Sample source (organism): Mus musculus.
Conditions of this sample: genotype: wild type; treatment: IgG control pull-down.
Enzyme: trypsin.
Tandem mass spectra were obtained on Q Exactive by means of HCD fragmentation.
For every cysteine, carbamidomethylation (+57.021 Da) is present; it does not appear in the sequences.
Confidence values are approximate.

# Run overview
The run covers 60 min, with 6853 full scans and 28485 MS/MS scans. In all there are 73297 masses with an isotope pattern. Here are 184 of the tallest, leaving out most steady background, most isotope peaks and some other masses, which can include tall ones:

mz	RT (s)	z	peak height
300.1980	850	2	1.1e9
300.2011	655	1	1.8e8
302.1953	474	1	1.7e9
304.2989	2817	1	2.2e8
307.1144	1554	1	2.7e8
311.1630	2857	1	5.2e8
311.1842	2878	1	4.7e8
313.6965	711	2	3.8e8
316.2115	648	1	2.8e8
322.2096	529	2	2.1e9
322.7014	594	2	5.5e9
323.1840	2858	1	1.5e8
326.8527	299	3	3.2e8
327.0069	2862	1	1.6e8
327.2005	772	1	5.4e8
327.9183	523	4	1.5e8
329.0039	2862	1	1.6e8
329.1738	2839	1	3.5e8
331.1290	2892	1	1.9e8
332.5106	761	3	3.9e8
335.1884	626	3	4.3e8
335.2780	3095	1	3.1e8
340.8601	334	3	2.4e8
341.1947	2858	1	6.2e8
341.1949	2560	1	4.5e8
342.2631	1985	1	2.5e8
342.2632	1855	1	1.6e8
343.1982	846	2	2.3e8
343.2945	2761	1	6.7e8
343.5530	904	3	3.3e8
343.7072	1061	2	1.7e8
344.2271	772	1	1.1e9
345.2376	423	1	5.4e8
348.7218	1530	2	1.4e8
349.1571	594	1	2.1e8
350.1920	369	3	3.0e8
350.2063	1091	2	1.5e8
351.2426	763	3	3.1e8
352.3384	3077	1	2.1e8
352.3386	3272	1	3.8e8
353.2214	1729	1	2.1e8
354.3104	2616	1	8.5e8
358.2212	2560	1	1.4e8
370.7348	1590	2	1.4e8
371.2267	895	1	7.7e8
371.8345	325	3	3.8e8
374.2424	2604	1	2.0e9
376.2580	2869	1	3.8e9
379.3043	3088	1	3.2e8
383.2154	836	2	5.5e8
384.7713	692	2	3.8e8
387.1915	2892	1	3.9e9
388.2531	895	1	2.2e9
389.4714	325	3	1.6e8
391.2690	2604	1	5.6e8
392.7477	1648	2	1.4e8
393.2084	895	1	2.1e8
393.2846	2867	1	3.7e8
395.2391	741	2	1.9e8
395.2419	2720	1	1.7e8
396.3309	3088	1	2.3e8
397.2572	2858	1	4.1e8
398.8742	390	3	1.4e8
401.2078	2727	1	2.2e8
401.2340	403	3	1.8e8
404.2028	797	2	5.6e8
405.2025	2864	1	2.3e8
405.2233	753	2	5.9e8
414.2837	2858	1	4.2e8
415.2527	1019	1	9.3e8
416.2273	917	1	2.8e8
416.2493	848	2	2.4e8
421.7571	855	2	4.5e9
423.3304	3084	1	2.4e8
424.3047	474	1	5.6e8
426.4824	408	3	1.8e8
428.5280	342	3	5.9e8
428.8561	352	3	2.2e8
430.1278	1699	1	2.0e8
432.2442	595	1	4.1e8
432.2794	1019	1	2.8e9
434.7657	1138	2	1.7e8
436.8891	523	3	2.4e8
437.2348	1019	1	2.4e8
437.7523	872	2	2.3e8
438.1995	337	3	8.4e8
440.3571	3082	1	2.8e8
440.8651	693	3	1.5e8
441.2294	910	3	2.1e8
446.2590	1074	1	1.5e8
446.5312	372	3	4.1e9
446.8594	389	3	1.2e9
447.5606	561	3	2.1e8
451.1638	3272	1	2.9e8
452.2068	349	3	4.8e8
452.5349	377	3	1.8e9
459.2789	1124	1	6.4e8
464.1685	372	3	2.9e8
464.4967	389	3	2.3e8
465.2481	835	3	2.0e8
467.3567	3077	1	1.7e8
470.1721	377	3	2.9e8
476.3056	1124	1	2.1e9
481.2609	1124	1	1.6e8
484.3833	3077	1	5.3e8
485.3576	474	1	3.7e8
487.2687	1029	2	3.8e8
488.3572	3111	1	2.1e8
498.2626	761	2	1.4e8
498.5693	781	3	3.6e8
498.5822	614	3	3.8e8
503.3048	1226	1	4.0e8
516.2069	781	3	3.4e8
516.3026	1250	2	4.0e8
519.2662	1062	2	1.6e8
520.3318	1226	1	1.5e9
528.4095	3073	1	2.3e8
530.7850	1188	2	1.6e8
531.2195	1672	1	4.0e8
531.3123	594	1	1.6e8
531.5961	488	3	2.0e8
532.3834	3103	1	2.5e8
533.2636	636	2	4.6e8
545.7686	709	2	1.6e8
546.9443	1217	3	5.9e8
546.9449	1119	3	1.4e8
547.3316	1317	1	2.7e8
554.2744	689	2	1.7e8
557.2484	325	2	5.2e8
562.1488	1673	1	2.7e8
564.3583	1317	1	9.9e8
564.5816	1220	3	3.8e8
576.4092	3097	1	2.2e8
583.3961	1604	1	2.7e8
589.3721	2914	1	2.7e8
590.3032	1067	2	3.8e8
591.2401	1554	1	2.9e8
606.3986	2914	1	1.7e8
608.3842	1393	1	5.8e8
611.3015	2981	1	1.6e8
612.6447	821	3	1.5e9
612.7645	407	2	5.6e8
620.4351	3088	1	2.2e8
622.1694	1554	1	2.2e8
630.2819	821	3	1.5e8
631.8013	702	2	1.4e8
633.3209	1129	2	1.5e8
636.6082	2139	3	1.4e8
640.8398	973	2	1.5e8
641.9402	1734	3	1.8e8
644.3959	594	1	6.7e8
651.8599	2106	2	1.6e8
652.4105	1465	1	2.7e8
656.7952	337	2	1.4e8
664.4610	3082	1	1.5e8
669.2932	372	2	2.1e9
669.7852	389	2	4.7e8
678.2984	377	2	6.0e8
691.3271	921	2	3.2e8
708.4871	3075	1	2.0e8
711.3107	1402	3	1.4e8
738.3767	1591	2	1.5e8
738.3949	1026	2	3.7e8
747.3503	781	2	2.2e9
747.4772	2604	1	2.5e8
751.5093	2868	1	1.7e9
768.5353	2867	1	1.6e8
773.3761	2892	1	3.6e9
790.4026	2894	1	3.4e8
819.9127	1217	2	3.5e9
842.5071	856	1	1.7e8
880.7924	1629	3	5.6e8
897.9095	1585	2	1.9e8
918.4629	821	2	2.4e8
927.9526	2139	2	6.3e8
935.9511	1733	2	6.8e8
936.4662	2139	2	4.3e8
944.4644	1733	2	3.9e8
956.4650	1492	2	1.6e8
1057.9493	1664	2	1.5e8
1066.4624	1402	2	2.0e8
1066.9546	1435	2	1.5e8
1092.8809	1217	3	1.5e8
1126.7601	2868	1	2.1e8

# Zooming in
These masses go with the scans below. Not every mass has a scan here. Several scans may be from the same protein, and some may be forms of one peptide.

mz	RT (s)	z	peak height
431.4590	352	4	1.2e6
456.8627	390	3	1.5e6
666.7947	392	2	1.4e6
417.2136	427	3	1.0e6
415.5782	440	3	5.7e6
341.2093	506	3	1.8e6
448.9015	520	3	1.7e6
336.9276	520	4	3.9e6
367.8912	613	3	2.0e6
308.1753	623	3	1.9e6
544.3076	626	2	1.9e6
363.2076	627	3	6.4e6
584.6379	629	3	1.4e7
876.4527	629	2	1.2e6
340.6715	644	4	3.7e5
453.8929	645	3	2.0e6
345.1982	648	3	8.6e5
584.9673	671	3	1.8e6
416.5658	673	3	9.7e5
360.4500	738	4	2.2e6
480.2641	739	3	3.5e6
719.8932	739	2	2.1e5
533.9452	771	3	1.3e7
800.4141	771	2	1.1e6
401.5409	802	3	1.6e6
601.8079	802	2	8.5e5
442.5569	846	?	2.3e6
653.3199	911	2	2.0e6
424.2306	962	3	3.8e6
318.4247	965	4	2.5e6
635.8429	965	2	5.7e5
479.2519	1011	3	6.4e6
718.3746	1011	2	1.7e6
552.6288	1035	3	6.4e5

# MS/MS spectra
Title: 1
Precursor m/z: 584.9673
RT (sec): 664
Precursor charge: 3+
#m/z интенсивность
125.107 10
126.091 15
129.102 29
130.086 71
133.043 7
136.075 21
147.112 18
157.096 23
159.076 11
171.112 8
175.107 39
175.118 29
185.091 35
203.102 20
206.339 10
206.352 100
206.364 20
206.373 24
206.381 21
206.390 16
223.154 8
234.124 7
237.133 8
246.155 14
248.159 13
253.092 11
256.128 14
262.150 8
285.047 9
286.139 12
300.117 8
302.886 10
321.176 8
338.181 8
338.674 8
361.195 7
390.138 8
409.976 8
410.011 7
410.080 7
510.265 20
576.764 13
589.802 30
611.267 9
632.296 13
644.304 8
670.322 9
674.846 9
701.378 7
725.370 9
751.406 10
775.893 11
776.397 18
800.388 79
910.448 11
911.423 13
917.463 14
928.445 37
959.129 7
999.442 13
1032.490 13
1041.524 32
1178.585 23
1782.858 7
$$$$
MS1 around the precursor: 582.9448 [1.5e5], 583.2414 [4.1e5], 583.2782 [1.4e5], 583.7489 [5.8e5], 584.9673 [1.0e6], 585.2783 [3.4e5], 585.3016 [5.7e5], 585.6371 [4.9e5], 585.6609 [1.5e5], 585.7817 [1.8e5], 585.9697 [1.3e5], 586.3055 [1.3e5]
Candidate: TTTTAVHIQPAQEQ[Deamidated]AR
Conf.: 0.60
Close rivals: TTTTAVHIQPAQ[Deamidated]EQAR (0.40)
These differ only in where the modification sits.
Protein: Titin (Ttn, A2ASS6)
Peak annotations, assuming the first: 175.11: a2; 175.12: y1; 185.09: b2-H2O; 203.10: b2; 246.16: y2; 286.14: b3-H2O; 589.80: y10++; 632.30: y5; 674.85: y12++; 725.37: y13++; 775.89: y14++; 776.40: y14++ M+1; 800.39: y7; 911.42: y8-NH3; 928.45: y8; 1041.52: y9; 1178.59: y10

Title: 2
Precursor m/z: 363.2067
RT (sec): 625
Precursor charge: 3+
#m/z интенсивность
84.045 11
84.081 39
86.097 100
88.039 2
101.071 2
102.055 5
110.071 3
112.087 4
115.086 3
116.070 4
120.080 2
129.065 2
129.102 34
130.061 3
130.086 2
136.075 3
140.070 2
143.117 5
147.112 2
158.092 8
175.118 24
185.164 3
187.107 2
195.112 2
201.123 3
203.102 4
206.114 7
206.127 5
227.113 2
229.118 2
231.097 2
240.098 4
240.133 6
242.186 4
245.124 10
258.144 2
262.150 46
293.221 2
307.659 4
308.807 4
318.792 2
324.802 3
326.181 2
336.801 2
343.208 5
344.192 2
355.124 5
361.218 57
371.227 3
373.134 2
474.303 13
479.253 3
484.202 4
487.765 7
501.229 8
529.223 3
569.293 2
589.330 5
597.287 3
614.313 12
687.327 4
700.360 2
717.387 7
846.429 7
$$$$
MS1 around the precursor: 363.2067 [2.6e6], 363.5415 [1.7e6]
Candidate: IKEQDLVSR
Conf.: 0.99
Close rivals: nothing close
Protein: Titin (Ttn, A2ASS6)
Peak annotations: 84.05: immonium E-H2O; 84.08: immonium K-NH3; 86.10: immonium L/I; 88.04: immonium D; 101.07: immonium Q; 102.06: immonium E; 112.09: immonium R-NH3; 158.09: y1-NH3; 175.12: y1; 187.11: internal VS; 201.12: internal DL-CO; 229.12: internal DL; 240.13: internal KE-H2O; 242.19: b2; 245.12: y2-NH3; 258.14: internal KE; 262.15: y2; 307.66: b5++; 343.21: y3-H2O; 344.19: y3-NH3; 355.12: internal EQD-H2O; 361.22: y3; 371.23: b3; 373.13: internal EQD; 474.30: y4; 479.25: y8-NH3++; 487.77: y8++; 501.23: internal KEQD; 589.33: y5; 597.29: b5-NH3; 614.31: b5; 700.36: y6-NH3; 717.39: y6; 846.43: y7

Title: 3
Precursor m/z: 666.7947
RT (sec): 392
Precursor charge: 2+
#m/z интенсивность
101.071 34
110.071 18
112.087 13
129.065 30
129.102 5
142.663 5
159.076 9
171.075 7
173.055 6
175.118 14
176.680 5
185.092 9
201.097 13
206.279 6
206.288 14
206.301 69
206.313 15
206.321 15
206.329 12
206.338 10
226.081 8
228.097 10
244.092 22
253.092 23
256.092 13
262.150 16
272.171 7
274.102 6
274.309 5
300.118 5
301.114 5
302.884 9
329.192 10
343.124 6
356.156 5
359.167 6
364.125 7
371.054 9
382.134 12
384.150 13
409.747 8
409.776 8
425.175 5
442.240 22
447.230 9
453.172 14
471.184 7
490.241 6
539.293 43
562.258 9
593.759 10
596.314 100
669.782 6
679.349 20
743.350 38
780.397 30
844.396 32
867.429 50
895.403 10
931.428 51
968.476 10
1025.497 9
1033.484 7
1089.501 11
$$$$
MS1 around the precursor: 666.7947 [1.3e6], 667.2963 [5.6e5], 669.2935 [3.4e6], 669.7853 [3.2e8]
Candidate: GADGTSTM[Oxidation]GPP[Oxidation]GPR
Conf.: 0.75
Close rivals: nothing close
Protein: Collagen alpha-1(XV) chain (Col15a1, O35206), if the peptide is right
Peak annotations: 101.07: a2; 112.09: immonium R-NH3; 129.07: b2; 159.08: internal GT; 171.08: internal P[Oxidation]G; 173.06: internal DG; 175.12: y1; 226.08: b3-H2O; 244.09: b3; 256.09: internal DGT-H2O; 272.17: y2; 274.10: internal DGT; 301.11: b4; 329.19: y3; 384.15: b5-H2O; 442.24: y4; 471.18: b6-H2O; 539.29: y5; 593.76: y12-H2O++; 596.31: y6; 679.35: y7-CH4SO; 743.35: y7; 780.40: y8-CH4SO; 844.40: y8; 867.43: y9-CH4SO; 931.43: y9; 968.48: y10-CH4SO; 1025.50: y11-CH4SO; 1089.50: y11

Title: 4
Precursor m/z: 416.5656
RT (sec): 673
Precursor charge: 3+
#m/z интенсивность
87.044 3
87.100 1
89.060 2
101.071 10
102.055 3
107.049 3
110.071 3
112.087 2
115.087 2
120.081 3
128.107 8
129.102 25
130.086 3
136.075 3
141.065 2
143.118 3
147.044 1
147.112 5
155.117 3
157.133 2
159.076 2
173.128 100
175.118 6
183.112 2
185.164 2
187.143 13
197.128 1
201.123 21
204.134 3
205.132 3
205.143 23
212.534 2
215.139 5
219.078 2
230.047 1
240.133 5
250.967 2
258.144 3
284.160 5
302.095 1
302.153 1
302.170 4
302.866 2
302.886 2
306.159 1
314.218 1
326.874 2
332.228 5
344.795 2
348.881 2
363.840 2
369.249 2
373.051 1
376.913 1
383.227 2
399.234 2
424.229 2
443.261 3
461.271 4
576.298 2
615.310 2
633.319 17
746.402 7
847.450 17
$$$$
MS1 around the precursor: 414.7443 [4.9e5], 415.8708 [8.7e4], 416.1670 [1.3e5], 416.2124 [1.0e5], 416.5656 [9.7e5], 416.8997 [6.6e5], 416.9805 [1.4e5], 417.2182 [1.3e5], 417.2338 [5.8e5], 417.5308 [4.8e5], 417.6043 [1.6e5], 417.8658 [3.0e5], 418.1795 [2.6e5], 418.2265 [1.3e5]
Candidate: TVTVTLGDEKGK
Conf.: 0.99
Close rivals: nothing close
Protein: Ryanodine receptor 2 (Ryr2, E9Q401)
Peak annotations: 102.06: immonium E; 129.10: y1-H2O; 130.09: y1-NH3; 147.11: y1; 173.13: a2; 183.11: b2-H2O; 187.14: internal TL-CO; 197.13: internal TL-H2O; 201.12: b2; 204.13: y2; 215.14: internal TL; 240.13: internal EK-H2O; 258.14: internal EK; 284.16: b3-H2O; 302.10: internal GDE; 302.17: b3; 314.22: y3-H2O; 332.23: y3; 383.23: b4-H2O; 424.23: y8++; 443.26: y4-H2O; 461.27: y4; 576.30: y5; 615.31: y6-H2O; 633.32: y6; 746.40: y7; 847.45: y8

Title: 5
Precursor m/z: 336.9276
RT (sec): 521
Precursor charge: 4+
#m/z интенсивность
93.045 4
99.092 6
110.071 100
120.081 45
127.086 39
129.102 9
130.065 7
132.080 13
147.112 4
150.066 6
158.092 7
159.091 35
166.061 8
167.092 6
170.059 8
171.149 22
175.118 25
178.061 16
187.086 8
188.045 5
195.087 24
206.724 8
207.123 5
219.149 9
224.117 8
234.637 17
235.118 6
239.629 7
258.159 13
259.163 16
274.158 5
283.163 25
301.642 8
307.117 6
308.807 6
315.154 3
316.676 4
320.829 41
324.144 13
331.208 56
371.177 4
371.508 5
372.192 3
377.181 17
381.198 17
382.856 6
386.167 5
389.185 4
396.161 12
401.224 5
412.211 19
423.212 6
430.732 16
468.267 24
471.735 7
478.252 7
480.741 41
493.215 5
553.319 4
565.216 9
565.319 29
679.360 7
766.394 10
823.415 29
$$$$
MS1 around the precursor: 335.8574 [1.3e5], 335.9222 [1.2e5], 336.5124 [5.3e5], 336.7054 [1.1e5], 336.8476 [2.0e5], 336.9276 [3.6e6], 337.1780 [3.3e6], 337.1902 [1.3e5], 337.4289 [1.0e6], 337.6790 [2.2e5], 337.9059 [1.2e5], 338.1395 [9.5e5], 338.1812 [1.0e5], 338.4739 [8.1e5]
Candidate: VVWHGSNPHGVR
Conf.: 0.99
Close rivals: nothing close
Protein: Collagen alpha-1(XV) chain (Col15a1, O35206)
Peak annotations: 110.07: immonium H; 158.09: y1-NH3; 159.09: immonium W; 167.09: internal HG-CO; 171.15: a2; 175.12: y1; 195.09: internal HG; 207.12: internal PH-CO; 234.64: y4++; 235.12: internal PH; 283.16: y5++; 320.83: y9+++; 324.14: internal WH; 331.21: y3; 382.86: y10+++; 396.16: internal HGSN; 412.21: y8++; 423.21: internal VWH; 468.27: y4; 471.74: y9-H2O++; 480.74: y9++; 565.32: y5; 679.36: y6; 766.39: y7; 823.42: y8

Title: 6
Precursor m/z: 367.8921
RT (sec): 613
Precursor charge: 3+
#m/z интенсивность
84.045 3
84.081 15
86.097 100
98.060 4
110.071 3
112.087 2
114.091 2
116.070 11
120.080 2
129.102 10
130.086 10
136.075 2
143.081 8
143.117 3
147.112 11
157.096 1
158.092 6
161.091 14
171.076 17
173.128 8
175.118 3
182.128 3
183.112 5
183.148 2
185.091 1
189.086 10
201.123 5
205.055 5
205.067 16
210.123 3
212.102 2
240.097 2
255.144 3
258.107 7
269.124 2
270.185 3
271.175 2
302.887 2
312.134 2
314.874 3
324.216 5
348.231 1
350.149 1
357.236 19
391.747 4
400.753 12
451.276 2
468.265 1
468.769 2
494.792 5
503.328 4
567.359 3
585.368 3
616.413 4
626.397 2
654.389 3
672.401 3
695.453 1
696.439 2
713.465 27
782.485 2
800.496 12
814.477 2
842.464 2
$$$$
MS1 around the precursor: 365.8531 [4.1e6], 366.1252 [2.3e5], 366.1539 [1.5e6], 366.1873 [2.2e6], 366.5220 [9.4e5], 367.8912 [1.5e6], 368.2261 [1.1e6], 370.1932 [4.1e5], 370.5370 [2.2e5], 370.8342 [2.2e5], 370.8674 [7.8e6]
Candidate: ISTSPIR[Methyl]SVK
Conf.: 0.85
Close rivals: nothing close
Protein: Titin (Ttn, A2ASS6)
Peak annotations: 84.08: immonium K-NH3; 86.10: immonium L/I; 129.10: y1-H2O; 130.09: y1-NH3; 147.11: y1; 157.10: internal SP-CO; 161.09: internal ST-CO; 171.08: internal ST-H2O; 173.13: a2; 183.11: b2-H2O; 185.09: internal SP; 189.09: internal ST; 201.12: b2; 348.23: y6-H2O++; 357.24: y6++; 391.75: y7-H2O++; 400.75: y7++; 451.28: y8++; 494.79: y9++; 503.33: y4; 567.36: internal PIR[Methyl]SV; 616.41: y5; 695.45: y6-H2O; 696.44: y6-NH3; 713.47: y6; 782.49: y7-H2O; 800.50: y7

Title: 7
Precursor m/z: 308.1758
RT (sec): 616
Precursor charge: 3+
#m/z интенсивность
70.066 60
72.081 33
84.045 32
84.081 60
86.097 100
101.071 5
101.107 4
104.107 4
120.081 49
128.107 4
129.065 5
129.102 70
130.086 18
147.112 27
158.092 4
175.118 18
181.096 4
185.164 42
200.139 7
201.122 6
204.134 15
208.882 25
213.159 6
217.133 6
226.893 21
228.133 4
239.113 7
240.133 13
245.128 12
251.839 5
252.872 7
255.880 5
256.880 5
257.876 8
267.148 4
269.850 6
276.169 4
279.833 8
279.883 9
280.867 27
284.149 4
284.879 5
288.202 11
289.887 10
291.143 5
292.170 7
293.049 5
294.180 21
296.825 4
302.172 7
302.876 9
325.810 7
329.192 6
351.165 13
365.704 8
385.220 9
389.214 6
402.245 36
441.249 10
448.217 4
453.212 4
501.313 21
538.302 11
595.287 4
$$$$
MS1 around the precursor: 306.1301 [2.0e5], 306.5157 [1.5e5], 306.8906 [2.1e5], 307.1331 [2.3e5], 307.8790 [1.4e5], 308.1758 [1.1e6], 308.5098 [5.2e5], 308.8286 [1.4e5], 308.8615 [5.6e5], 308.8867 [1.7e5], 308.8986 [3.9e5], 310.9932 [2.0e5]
Candidate: QQKPFFK
Conf.: 0.95
Close rivals: nothing close
Protein: Titin (Ttn, A2ASS6)
Peak annotations: 70.07: immonium P; 84.05: immonium Q-NH3; 84.08: immonium K-NH3; 101.07: a1; 101.11: immonium K; 120.08: immonium F; 129.10: y1-H2O; 130.09: y1-NH3; 147.11: y1; 239.11: b2-H2O; 276.17: y2-H2O; 294.18: y2; 302.17: parent-H2O+++; 385.22: b3; 389.21: y6-NH3++; 441.25: y3; 538.30: y4

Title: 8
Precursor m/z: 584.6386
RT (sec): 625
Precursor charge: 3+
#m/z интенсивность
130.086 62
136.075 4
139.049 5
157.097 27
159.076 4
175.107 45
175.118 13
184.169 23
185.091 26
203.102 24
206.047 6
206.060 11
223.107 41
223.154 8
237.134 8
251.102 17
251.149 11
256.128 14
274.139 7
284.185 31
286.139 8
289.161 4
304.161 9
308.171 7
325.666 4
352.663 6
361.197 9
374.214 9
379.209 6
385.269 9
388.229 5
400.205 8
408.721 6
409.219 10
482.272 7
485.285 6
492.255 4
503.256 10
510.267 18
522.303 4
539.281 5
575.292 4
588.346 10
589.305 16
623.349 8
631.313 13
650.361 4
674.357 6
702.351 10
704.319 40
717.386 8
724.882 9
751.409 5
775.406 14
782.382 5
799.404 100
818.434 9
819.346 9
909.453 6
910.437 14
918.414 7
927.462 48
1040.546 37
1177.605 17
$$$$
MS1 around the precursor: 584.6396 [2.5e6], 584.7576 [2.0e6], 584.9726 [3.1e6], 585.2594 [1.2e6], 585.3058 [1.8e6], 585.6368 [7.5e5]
Candidate: TTTTAVHIQPAQEQAR
Conf.: 0.99
Close rivals: nothing close
Protein: Titin (Ttn, A2ASS6)
Peak annotations: 175.11: a2; 175.12: y1; 185.09: b2-H2O; 203.10: b2; 223.15: internal HI-CO; 237.13: internal VH; 251.15: internal HI; 256.13: internal TTA-H2O; 274.14: internal TTA; 286.14: b3-H2O; 308.17: internal AVH; 374.21: y3; 379.21: internal HIQ; 400.21: y7++; 409.22: internal TAVH; 503.26: y4; 589.31: y10++; 631.31: y5; 674.36: y12++; 702.35: y6; 724.88: y13++; 775.41: y14++; 782.38: y7-NH3; 799.40: y7; 909.45: y8-H2O; 910.44: y8-NH3; 927.46: y8; 1040.55: y9; 1177.61: y10

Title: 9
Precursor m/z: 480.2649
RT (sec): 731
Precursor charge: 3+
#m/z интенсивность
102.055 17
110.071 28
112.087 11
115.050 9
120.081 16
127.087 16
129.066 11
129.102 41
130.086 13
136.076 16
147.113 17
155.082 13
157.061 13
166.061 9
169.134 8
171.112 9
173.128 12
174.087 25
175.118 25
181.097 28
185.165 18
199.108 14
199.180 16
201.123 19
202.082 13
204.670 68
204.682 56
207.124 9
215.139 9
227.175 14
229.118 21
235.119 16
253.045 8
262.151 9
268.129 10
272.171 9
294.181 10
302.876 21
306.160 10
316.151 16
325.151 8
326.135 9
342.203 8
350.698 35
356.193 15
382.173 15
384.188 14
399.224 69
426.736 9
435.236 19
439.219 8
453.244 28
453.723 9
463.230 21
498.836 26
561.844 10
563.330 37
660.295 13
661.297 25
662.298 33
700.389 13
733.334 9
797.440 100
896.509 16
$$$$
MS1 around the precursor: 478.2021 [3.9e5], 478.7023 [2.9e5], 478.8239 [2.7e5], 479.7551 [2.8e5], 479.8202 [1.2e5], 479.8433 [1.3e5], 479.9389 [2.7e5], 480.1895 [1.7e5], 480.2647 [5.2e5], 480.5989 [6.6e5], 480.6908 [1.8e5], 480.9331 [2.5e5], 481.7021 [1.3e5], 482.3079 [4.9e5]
Candidate: NSDIIVPHKYPR
Conf.: 0.99
Close rivals: nothing close
Protein: Titin (Ttn, A2ASS6)
Peak annotations: 110.07: immonium H; 112.09: immonium R-NH3; 136.08: immonium Y; 174.09: a2; 175.12: y1; 202.08: b2; 272.17: y2; 316.15: internal SDI; 342.20: internal DII; 350.70: y5++; 399.22: y6++; 435.24: y3; 561.84: y9++; 563.33: y4; 700.39: y5; 797.44: y6; 896.51: y7

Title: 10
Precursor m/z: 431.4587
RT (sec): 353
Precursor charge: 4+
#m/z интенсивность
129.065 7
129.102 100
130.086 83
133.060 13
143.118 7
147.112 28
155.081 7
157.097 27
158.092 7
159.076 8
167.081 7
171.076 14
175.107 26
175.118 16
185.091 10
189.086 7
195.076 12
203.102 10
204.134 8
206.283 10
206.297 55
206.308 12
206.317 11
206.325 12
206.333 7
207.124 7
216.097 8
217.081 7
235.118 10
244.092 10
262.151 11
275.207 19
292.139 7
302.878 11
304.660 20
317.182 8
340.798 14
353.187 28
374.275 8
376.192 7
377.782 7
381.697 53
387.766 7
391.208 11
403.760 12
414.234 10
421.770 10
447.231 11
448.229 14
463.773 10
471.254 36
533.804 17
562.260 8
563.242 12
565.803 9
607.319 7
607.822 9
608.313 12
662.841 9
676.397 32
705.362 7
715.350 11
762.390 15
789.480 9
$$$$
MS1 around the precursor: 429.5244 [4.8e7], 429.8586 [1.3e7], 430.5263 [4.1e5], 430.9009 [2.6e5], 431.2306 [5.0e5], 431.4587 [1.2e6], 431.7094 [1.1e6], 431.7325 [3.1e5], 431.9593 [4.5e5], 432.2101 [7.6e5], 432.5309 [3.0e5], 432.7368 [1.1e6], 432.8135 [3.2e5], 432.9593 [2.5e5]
Candidate: TTDQM[Oxidation]GM[Oxidation]HISSQVKK
Conf.: 0.99
Close rivals: nothing close
Protein: Titin (Ttn, A2ASS6)
Peak annotations: 129.10: y1-H2O; 130.09: y1-NH3; 147.11: y1; 175.11: a2; 185.09: b2-H2O; 203.10: b2; 275.21: y2; 374.28: y3; 463.77: y8++; 533.80: y10-CH4SO++; 565.80: y10++; 676.40: y6; 789.48: y7

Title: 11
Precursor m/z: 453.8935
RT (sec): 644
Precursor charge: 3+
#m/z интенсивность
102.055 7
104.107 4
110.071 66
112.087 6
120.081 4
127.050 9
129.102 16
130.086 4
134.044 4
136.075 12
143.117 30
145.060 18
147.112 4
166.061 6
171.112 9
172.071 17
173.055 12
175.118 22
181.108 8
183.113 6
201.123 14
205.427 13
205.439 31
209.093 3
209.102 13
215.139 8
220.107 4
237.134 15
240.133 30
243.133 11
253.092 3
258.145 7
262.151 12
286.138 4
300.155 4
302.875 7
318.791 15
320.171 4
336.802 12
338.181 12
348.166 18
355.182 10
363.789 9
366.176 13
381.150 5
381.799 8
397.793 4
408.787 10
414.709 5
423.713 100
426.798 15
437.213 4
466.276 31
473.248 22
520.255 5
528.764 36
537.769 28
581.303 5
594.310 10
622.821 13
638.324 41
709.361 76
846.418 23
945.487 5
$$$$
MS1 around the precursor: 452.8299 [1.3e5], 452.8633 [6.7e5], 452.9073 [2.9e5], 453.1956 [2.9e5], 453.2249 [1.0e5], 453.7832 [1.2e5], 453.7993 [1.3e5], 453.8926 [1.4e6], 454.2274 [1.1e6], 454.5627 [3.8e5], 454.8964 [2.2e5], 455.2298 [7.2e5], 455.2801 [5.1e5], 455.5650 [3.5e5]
Candidate: DGIEVHAGDKYR
Conf.: 0.99
Close rivals: nothing close
Protein: Titin (Ttn, A2ASS6)
Peak annotations: 102.06: immonium E; 110.07: immonium H; 112.09: immonium R-NH3; 136.08: immonium Y; 143.12: internal GI-CO; 145.06: a2; 171.11: internal GI; 173.06: b2; 175.12: y1; 181.11: internal HA-CO; 209.10: internal HA; 215.14: internal IE-CO; 237.13: internal VH; 243.13: internal IE; 258.15: a3; 286.14: b3; 300.16: internal GIE; 320.17: y2-H2O; 338.18: y2; 348.17: internal EVH-H2O; 355.18: y6++; 366.18: internal EVH; 381.15: internal HAGD; 414.71: y7-H2O++; 423.71: y7++; 437.21: internal EVHA; 466.28: y3; 473.25: y8++; 528.76: y9-H2O++; 537.77: y9++; 581.30: y4; 594.31: y10++; 622.82: y11++; 638.32: y5; 709.36: y6; 846.42: y7; 945.49: y8

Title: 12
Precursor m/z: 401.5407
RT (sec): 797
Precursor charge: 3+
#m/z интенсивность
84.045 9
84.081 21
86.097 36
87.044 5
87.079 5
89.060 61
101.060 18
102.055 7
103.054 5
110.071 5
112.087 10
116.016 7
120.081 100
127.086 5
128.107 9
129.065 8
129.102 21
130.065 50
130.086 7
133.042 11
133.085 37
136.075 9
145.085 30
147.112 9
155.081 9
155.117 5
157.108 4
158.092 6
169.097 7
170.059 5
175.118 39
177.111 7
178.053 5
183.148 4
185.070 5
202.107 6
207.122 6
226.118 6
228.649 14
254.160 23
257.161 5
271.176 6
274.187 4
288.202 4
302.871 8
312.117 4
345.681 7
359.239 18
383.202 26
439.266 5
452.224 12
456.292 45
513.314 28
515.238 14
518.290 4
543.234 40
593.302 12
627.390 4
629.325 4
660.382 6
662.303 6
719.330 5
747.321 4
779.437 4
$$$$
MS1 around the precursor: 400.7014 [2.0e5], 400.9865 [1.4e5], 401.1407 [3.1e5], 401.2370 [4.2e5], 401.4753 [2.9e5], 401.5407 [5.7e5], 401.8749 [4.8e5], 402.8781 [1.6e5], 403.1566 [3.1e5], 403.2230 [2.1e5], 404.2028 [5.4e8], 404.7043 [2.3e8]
Candidate: RPECFGPALR
Conf.: 0.99
Close rivals: nothing close
Protein: Ryanodine receptor 2 (Ryr2, E9Q401) (or a close relative)
Peak annotations: 84.05: immonium E-H2O; 86.10: immonium L/I; 102.06: immonium E; 112.09: immonium R-NH3; 120.08: immonium F; 127.09: internal GP-CO; 133.04: immonium C(cam); 155.08: internal GP; 157.11: y1-H2O; 158.09: y1-NH3; 169.10: internal PA; 175.12: y1; 226.12: internal GPA; 228.65: y4++; 254.16: b2; 257.16: y5++; 271.18: y2-NH3; 288.20: y2; 359.24: y3; 383.20: b3; 439.27: y4-NH3; 456.29: y4; 513.31: y5; 515.24: y9-NH3++; 543.23: b4; 660.38: y6; 719.33: a6; 747.32: b6

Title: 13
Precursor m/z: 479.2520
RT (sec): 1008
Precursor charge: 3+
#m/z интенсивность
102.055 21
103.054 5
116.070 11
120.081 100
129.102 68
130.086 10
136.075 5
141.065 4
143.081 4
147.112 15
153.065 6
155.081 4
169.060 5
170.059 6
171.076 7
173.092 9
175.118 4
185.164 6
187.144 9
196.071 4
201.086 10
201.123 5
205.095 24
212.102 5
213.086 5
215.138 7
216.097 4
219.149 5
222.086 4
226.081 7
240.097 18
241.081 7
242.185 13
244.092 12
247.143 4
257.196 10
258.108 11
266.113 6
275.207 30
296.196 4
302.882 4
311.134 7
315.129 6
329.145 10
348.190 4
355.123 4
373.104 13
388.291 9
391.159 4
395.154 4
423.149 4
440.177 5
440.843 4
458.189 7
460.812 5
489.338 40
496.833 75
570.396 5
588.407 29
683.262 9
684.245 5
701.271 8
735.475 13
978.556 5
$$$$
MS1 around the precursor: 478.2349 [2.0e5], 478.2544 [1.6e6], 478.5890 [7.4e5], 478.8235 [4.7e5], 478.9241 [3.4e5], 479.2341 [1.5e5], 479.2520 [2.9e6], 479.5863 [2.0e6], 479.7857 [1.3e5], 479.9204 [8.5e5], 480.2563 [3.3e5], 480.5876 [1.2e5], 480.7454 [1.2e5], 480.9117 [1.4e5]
Candidate: [Acetyl]-TNAENEFVTIKK
Conf.: 0.85
Close rivals: nothing close
Protein: Keratin, type II cytoskeletal 1 (KRT1, P04264, Homo sapiens) (or a close relative), a common contaminant
Peak annotations: 102.06: immonium E; 116.07: a1; 120.08: immonium F; 129.10: y1-H2O; 130.09: y1-NH3; 147.11: y1; 173.09: internal AE-CO; 187.14: internal TI-CO; 201.09: internal AE; 201.12: internal VT; 215.14: internal TI; 216.10: internal EN-CO; 219.15: internal FV-CO; 226.08: internal EN-H2O; 240.10: b2-H2O; 241.08: b2-NH3; 242.19: internal IK; 244.09: internal EN; 247.14: internal FV; 257.20: y2-H2O; 258.11: b2; 275.21: y2; 311.13: b3-H2O; 315.13: internal NAE; 329.15: b3; 348.19: internal FVT; 388.29: y3; 391.16: internal NEF; 440.18: b4-H2O; 458.19: b4; 489.34: y4; 570.40: y5-H2O; 588.41: y5; 683.26: b6-H2O; 684.25: b6-NH3; 701.27: b6; 735.48: y6; 978.56: y8

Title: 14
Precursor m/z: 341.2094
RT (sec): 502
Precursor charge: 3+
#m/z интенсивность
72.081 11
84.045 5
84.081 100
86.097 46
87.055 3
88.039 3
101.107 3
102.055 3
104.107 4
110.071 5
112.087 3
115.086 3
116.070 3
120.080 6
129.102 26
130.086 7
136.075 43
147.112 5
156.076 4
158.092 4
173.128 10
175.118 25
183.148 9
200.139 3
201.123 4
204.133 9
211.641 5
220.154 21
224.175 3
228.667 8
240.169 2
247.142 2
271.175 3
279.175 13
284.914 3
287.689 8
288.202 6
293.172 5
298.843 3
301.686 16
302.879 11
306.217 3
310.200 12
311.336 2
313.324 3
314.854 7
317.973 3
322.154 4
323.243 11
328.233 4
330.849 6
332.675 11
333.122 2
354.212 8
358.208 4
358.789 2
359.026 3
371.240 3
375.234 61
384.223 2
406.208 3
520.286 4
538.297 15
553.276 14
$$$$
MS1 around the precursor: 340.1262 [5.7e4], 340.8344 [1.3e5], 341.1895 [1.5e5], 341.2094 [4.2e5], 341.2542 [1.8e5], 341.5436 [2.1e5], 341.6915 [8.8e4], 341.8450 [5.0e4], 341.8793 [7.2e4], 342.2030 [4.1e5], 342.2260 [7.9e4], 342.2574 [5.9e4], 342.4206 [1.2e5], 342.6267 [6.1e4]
Candidate: KKNIYSIR
Conf.: 0.99
Close rivals: nothing close
Protein: Immunoglobulin G-binding protein A (spa, P38507, Staphylococcus aureus), a common contaminant
Peak annotations: 84.08: immonium K-NH3; 86.10: immonium L/I; 87.06: immonium N; 101.11: a1; 112.09: immonium R-NH3; 129.10: b2++; 136.08: immonium Y; 158.09: y1-NH3; 175.12: y1; 240.17: b2-NH3; 271.18: y2-NH3; 288.20: y2; 354.21: b3-NH3; 358.21: y3-NH3; 371.24: b3; 375.23: y3; 520.29: y4-H2O; 538.30: y4

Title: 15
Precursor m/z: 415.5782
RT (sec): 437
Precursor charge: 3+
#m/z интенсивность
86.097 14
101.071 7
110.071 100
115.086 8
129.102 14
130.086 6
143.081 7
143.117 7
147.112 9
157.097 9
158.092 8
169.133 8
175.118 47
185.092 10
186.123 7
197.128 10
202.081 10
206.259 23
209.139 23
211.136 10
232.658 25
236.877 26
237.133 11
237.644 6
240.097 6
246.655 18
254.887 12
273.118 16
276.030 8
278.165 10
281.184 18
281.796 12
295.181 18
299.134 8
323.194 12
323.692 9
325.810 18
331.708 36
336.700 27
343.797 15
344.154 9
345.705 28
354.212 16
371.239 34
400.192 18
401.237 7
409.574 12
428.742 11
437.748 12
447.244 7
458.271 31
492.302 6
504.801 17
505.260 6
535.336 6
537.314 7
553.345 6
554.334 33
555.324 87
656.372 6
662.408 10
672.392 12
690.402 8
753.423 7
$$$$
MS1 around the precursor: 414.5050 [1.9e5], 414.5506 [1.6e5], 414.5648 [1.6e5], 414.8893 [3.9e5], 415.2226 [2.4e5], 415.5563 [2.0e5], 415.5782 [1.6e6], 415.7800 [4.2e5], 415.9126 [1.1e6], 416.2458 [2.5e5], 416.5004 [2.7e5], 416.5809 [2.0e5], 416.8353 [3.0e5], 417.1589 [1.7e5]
Candidate: HVR[Dimethyl]APTPSPVR
Conf.: 0.90
Close rivals: nothing close
Protein: Titin (Ttn, A2ASS6)
Peak annotations: 110.07: immonium H; 157.10: internal PS-CO; 158.09: y1-NH3; 169.13: internal PV-CO; 175.12: y1; 185.09: internal PS; 186.12: y3++; 197.13: internal PV; 209.14: a2; 211.14: b3++; 237.13: b2; 246.66: b4++; 278.17: y5++; 295.18: b5++; 336.70: b6-H2O++; 345.71: b6++; 354.21: y3-NH3; 371.24: y3; 409.57: parent-H2O+++; 428.74: b8-H2O++; 437.75: b8++; 458.27: y4; 492.30: b4; 504.80: y9++; 537.31: y5-H2O; 554.33: y10++; 555.32: y5; 656.37: y6; 662.41: a6; 672.39: b6-H2O; 690.40: b6; 753.42: y7

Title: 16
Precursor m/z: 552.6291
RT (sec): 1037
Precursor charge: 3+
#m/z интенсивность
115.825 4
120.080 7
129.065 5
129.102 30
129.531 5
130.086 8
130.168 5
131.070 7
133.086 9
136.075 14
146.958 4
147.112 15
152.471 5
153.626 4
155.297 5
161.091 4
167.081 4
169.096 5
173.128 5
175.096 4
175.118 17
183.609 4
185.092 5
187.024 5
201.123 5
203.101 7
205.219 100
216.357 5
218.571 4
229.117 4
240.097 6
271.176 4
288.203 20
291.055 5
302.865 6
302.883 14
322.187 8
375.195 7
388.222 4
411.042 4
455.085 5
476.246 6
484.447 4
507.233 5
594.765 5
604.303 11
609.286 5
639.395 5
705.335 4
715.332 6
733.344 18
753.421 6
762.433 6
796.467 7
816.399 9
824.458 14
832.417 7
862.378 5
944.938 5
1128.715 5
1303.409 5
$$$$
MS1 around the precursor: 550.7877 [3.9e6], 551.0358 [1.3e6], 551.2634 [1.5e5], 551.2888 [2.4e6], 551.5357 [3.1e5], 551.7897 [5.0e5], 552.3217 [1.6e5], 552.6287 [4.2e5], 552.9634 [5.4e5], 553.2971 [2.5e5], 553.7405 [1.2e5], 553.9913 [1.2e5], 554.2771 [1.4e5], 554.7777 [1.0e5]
Candidate: VREPAISAVEQTAQ[Deamidated]R
Conf.: 0.95
Close rivals: nothing close
Protein: Titin (Ttn, A2ASS6)
Peak annotations: 120.08: b2-NH3++; 175.12: y1; 375.20: y3; 476.25: y4; 604.30: y5; 715.33: y6-H2O; 733.34: y6; 753.42: b7; 796.47: a8; 824.46: b8; 832.42: y7

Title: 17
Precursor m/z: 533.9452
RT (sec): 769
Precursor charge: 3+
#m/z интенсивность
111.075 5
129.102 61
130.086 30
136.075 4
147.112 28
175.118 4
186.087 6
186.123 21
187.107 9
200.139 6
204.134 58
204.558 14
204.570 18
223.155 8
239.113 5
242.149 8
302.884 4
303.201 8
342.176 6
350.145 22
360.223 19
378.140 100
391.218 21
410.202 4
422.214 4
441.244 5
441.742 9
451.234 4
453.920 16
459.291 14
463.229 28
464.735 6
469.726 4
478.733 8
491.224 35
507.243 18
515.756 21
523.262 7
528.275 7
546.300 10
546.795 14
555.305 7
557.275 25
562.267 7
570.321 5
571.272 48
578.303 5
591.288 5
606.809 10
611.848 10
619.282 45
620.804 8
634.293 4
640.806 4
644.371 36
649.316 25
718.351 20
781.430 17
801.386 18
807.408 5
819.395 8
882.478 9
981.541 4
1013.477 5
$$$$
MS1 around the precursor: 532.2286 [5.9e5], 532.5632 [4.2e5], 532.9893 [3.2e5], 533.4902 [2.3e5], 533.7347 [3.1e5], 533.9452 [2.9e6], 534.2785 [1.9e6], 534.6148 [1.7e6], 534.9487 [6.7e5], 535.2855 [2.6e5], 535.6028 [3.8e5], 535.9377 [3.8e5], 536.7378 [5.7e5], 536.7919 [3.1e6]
Candidate: [Gln->pyro-Glu]-QEHIQVTHGQVGVGK
Conf.: 0.99
Close rivals: nothing close
Protein: Titin (Ttn, A2ASS6)
Peak annotations: 129.10: y1-H2O; 130.09: y1-NH3; 147.11: y1; 186.09: internal GQ; 186.12: y2-H2O; 187.11: y2-NH3; 204.13: y2; 239.11: internal TH; 242.15: internal IQ; 303.20: y3; 342.18: internal GQVG; 350.15: a3; 360.22: y4; 378.14: b3; 391.22: y8++; 410.20: b7++; 422.21: internal HGQV; 441.74: y9++; 453.92: y13+++; 459.29: y5; 463.23: a4; 469.73: b8-H2O++; 478.73: b8++; 491.22: b4; 507.24: b9++; 528.28: parent-NH3+++; 546.30: y11-H2O++; 546.80: y11-NH3++; 555.31: y11++; 562.27: b10-H2O++; 570.32: y6-NH3; 571.27: b10++; 591.29: a5; 611.85: y12++; 619.28: b5; 620.80: b11++; 640.81: b12-NH3++; 644.37: y7; 649.32: b12++; 718.35: b6; 781.43: y8; 801.39: b7-H2O; 819.40: b7; 882.48: y9; 981.54: y10; 1013.48: b9

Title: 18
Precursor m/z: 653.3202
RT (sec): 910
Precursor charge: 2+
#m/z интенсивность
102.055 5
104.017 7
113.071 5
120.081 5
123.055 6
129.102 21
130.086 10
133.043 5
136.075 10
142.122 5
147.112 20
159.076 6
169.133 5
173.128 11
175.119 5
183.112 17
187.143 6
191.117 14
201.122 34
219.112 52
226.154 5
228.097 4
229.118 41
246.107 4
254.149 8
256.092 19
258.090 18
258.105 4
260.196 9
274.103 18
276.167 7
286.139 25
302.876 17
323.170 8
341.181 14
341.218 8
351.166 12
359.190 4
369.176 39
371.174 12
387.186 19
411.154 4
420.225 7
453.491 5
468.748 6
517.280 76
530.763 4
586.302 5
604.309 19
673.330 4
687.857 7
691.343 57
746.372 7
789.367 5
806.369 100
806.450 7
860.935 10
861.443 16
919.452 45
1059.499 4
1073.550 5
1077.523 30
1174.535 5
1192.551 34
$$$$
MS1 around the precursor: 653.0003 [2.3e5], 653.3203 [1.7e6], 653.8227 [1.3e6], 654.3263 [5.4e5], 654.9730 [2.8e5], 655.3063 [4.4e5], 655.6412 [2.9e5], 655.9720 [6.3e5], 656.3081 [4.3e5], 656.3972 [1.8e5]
Candidate: IDGTIDSSPCLK
Conf.: 0.99
Close rivals: nothing close
Protein: Ryanodine receptor 2 (Ryr2, E9Q401)
Peak annotations: 129.10: y1-H2O; 130.09: y1-NH3; 133.04: immonium C(cam); 147.11: y1; 159.08: internal GT; 201.12: a2; 229.12: b2; 256.09: internal DGT-H2O; 258.09: internal PC; 260.20: y2; 274.10: internal DGT; 286.14: b3; 359.19: a4; 369.18: b4-H2O; 371.17: internal PCL; 387.19: b4; 420.23: y3; 517.28: y4; 586.30: y5-H2O; 604.31: y5; 673.33: y6-H2O; 691.34: y6; 789.37: b8; 806.37: y7; 919.45: y8; 1077.52: y10; 1174.54: y11-H2O; 1192.55: y11

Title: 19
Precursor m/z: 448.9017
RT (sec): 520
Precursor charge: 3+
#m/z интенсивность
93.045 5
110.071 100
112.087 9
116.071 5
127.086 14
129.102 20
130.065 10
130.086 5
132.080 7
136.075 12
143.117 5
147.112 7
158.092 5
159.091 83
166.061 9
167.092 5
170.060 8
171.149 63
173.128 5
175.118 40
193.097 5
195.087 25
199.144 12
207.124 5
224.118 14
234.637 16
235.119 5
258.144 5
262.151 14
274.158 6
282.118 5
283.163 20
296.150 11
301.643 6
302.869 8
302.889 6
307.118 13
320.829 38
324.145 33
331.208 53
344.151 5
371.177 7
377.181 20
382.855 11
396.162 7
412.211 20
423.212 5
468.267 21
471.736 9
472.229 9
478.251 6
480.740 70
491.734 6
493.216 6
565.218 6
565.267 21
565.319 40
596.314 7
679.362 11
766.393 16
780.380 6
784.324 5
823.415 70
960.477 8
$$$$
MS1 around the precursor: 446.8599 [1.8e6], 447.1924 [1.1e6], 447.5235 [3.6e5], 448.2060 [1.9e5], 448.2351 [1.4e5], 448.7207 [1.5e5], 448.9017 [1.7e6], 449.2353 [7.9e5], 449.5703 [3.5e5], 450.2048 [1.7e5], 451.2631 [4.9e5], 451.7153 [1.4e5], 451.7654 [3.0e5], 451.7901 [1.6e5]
The same neutral mass as scan 5, at another charge and at about the same time. Recurring here: that scan's y5++, y6, y7, y8, y8++, y9++, y9+++ and y10+++.
Candidate: VVWHGSNPHGVR
Conf.: 0.99
Close rivals: nothing close
Protein: Collagen alpha-1(XV) chain (Col15a1, O35206)
Peak annotations: 110.07: immonium H; 112.09: immonium R-NH3; 158.09: y1-NH3; 159.09: immonium W; 167.09: internal HG-CO; 171.15: a2; 175.12: y1; 195.09: internal HG; 199.14: b2; 207.12: internal PH-CO; 234.64: y4++; 235.12: internal PH; 282.12: internal HGS; 283.16: y5++; 296.15: internal WH-CO; 320.83: y9+++; 324.15: internal WH; 331.21: y3; 382.86: y10+++; 396.16: internal HGSN; 412.21: y8++; 423.21: internal VWH; 468.27: y4; 471.74: y9-H2O++; 472.23: y9-NH3++; 480.74: y9++; 565.27: y10-NH3++; 565.32: y5; 679.36: y6; 766.39: y7; 780.38: b7; 823.42: y8; 960.48: y9

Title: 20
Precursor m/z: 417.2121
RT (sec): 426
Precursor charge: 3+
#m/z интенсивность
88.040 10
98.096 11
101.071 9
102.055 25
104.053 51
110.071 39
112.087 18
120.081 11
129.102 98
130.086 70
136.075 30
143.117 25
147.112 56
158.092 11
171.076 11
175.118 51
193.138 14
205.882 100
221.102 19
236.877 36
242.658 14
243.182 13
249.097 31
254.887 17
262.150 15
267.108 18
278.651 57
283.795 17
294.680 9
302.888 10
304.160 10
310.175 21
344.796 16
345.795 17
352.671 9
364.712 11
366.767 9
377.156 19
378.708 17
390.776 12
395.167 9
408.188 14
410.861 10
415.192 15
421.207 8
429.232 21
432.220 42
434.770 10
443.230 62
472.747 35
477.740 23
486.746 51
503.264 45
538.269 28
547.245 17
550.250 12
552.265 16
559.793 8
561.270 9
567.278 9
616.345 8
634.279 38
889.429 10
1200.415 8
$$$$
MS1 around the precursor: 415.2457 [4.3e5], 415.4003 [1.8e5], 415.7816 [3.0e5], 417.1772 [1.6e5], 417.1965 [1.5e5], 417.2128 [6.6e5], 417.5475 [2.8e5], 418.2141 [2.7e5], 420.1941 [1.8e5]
Candidate: MSK[Methyl]AAISDQER
Conf.: 0.85
Close rivals: nothing close
Protein: Ryanodine receptor 2 (Ryr2, E9Q401)
Peak annotations: 88.04: immonium D; 101.07: immonium Q; 102.06: immonium E; 104.05: immonium M; 112.09: immonium R-NH3; 158.09: y1-NH3; 175.12: y1; 304.16: y2; 415.19: y3-NH3; 432.22: b4; 503.26: b5; 547.25: y4; 559.79: y10++; 616.35: b6; 634.28: y5; 889.43: y8

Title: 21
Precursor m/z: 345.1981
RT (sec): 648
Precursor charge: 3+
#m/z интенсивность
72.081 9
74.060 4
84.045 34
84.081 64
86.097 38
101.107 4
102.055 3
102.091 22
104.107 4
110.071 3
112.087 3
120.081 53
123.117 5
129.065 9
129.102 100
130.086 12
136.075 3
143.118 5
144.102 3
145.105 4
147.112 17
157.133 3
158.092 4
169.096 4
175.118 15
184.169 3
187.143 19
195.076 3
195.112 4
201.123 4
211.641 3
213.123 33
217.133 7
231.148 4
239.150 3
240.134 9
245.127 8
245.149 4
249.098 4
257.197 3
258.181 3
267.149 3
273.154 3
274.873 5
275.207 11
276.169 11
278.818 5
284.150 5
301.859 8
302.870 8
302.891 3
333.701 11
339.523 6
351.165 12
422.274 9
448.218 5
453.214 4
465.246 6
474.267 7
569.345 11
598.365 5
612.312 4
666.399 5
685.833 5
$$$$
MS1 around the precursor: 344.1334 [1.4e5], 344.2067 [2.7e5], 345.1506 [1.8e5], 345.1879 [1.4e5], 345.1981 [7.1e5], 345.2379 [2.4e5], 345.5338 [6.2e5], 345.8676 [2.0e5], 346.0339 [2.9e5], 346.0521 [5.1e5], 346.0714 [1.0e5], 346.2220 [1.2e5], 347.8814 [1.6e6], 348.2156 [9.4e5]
Candidate: [Gln->pyro-Glu]-QQKPFFKK
Conf.: 0.98
Close rivals: nothing close
Protein: Titin (Ttn, A2ASS6)
Peak annotations: 74.06: y1++; 84.05: a1; 84.08: immonium K-NH3; 101.11: immonium K; 120.08: immonium F; 129.10: y1-H2O; 130.09: y1-NH3; 147.11: y1; 211.64: y3++; 257.20: y2-H2O; 258.18: y2-NH3; 275.21: y2; 333.70: y5++; 339.52: parent-NH3+++; 351.17: b3-NH3; 422.27: y3; 448.22: b4-NH3; 465.25: b4; 569.35: y4; 612.31: b5; 666.40: y5

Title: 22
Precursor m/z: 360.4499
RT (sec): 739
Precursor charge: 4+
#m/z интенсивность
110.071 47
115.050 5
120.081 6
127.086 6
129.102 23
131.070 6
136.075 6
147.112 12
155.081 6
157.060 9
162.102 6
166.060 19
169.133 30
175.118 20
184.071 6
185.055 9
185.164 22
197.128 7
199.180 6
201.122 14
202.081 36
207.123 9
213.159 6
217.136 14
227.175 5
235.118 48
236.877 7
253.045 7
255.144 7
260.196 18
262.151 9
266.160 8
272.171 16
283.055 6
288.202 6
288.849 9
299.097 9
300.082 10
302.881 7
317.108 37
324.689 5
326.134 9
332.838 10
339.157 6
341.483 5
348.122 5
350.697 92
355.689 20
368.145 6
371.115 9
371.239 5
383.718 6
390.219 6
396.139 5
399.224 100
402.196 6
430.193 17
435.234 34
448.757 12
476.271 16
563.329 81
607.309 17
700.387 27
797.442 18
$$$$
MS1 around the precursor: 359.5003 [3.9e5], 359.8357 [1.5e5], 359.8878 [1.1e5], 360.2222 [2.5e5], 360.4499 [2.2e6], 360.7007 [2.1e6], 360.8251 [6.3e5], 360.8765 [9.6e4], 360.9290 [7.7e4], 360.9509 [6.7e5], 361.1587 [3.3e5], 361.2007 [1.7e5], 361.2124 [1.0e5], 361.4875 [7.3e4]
The same neutral mass as scan 9, at another charge and at about the same time. Recurring here: scan 9's y1, y2, y3, y4, y5, y5++, y6 and y6++.
Candidate: NSDIIVPHKYPR
Conf.: 0.99
Close rivals: nothing close
Protein: Titin (Ttn, A2ASS6)
Peak annotations: 110.07: immonium H; 136.08: immonium Y; 169.13: internal VP-CO; 175.12: y1; 184.07: b2-H2O; 185.06: b2-NH3; 185.16: internal IV-CO; 197.13: internal VP; 199.18: internal II-CO; 202.08: b2; 207.12: internal PH-CO; 213.16: internal IV; 227.18: internal II; 235.12: internal PH; 255.14: y2-NH3; 266.16: internal HK; 272.17: y2; 299.10: b3-H2O; 300.08: b3-NH3; 317.11: b3; 350.70: y5++; 399.22: y6++; 402.20: a4; 430.19: b4; 435.23: y3; 448.76: y7++; 563.33: y4; 700.39: y5; 797.44: y6

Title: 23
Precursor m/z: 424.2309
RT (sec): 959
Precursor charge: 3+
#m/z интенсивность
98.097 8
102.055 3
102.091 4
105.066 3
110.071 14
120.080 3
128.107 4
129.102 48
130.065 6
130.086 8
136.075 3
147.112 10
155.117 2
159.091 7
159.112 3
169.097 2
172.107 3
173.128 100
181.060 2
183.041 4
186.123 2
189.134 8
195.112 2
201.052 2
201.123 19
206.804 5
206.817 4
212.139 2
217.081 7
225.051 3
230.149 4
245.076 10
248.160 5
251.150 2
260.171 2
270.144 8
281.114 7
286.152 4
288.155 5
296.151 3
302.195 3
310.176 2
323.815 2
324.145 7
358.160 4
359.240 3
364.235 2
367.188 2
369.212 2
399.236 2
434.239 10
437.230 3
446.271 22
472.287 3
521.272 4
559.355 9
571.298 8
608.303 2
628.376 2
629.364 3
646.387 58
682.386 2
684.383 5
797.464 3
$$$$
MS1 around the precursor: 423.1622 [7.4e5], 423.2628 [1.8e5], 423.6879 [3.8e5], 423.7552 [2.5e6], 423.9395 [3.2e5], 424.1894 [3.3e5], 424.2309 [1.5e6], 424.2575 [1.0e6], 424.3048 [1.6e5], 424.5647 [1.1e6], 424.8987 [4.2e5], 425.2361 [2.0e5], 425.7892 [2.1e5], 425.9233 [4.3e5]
Candidate: TKDELLHWTK
Conf.: 0.99
Close rivals: nothing close
Protein: Titin (Ttn, A2ASS6)
Peak annotations: 102.06: immonium E; 110.07: immonium H; 129.10: y1-H2O; 130.09: y1-NH3; 147.11: y1; 159.09: immonium W; 212.14: b2-H2O; 230.15: b2; 248.16: y2; 286.15: y4++; 399.24: y6++; 434.24: y3; 521.27: y8++; 571.30: y4; 684.38: y5; 797.46: y6

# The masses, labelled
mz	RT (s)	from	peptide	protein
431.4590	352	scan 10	TTDQM[Oxidation]GM[Oxidation]HISSQVKK	Ttn
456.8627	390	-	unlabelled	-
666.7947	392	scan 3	GADGTSTM[Oxidation]GPP[Oxidation]GPR (uncertain)	Col15a1, if the peptide is right
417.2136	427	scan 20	MSK[Methyl]AAISDQER	Ryr2
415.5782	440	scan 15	HVR[Dimethyl]APTPSPVR	Ttn
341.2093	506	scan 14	KKNIYSIR	spa of Staphylococcus aureus, a contaminant
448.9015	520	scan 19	VVWHGSNPHGVR	Col15a1
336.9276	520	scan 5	VVWHGSNPHGVR	Col15a1
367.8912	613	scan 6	ISTSPIR[Methyl]SVK	Ttn
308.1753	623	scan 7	QQKPFFK	Ttn
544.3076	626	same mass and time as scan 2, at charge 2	IKEQDLVSR	Ttn
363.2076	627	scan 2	IKEQDLVSR	Ttn
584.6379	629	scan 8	TTTTAVHIQPAQEQAR	Ttn
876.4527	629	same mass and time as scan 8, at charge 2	TTTTAVHIQPAQEQAR	Ttn
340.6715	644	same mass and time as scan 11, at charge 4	DGIEVHAGDKYR	Ttn
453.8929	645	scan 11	DGIEVHAGDKYR	Ttn
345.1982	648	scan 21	[Gln->pyro-Glu]-QQKPFFKK	Ttn
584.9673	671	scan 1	TTTTAVHIQPAQEQ[Deamidated]AR (site uncertain)	Ttn
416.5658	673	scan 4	TVTVTLGDEKGK	Ryr2
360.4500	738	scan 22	NSDIIVPHKYPR	Ttn
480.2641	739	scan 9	NSDIIVPHKYPR	Ttn
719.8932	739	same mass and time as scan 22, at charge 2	NSDIIVPHKYPR	Ttn
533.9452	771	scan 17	[Gln->pyro-Glu]-QEHIQVTHGQVGVGK	Ttn
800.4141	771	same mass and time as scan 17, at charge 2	[Gln->pyro-Glu]-QEHIQVTHGQVGVGK	Ttn
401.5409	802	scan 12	RPECFGPALR	Ryr2 (or a close relative)
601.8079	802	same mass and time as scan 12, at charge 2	RPECFGPALR	Ryr2 (or a close relative)
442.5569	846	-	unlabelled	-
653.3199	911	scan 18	IDGTIDSSPCLK	Ryr2
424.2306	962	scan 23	TKDELLHWTK	Ttn
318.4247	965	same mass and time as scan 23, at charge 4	TKDELLHWTK	Ttn
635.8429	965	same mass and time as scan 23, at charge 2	TKDELLHWTK	Ttn
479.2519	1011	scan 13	[Acetyl]-TNAENEFVTIKK	KRT1 of Homo sapiens (or a close relative), a contaminant
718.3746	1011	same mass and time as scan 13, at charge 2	[Acetyl]-TNAENEFVTIKK	KRT1 of Homo sapiens (or a close relative), a contaminant
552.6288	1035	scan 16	VREPAISAVEQTAQ[Deamidated]R	Ttn

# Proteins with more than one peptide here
- Scans 1, 2, 6, 7, 8, 9, 10, 11, 15, 16, 17, 21, 22 and 23: 12 peptides of Titin (Ttn, A2ASS6). These scans cover residues 294-304, 312-321, 437-467, 621-629, 684-698, 780-794, 1598-1609, 1706-1713, 2040-2049 and 2216-2227 of its 35213 residues.
- Scans 4, 12, 18 and 20: 4 peptides of Ryanodine receptor 2 (Ryr2, E9Q401). These scans cover residues 1273-1284, 1464-1475, 2326-2335 and 3438-3448 of its 4966 residues. 1 of the peptides could also come from a close relative.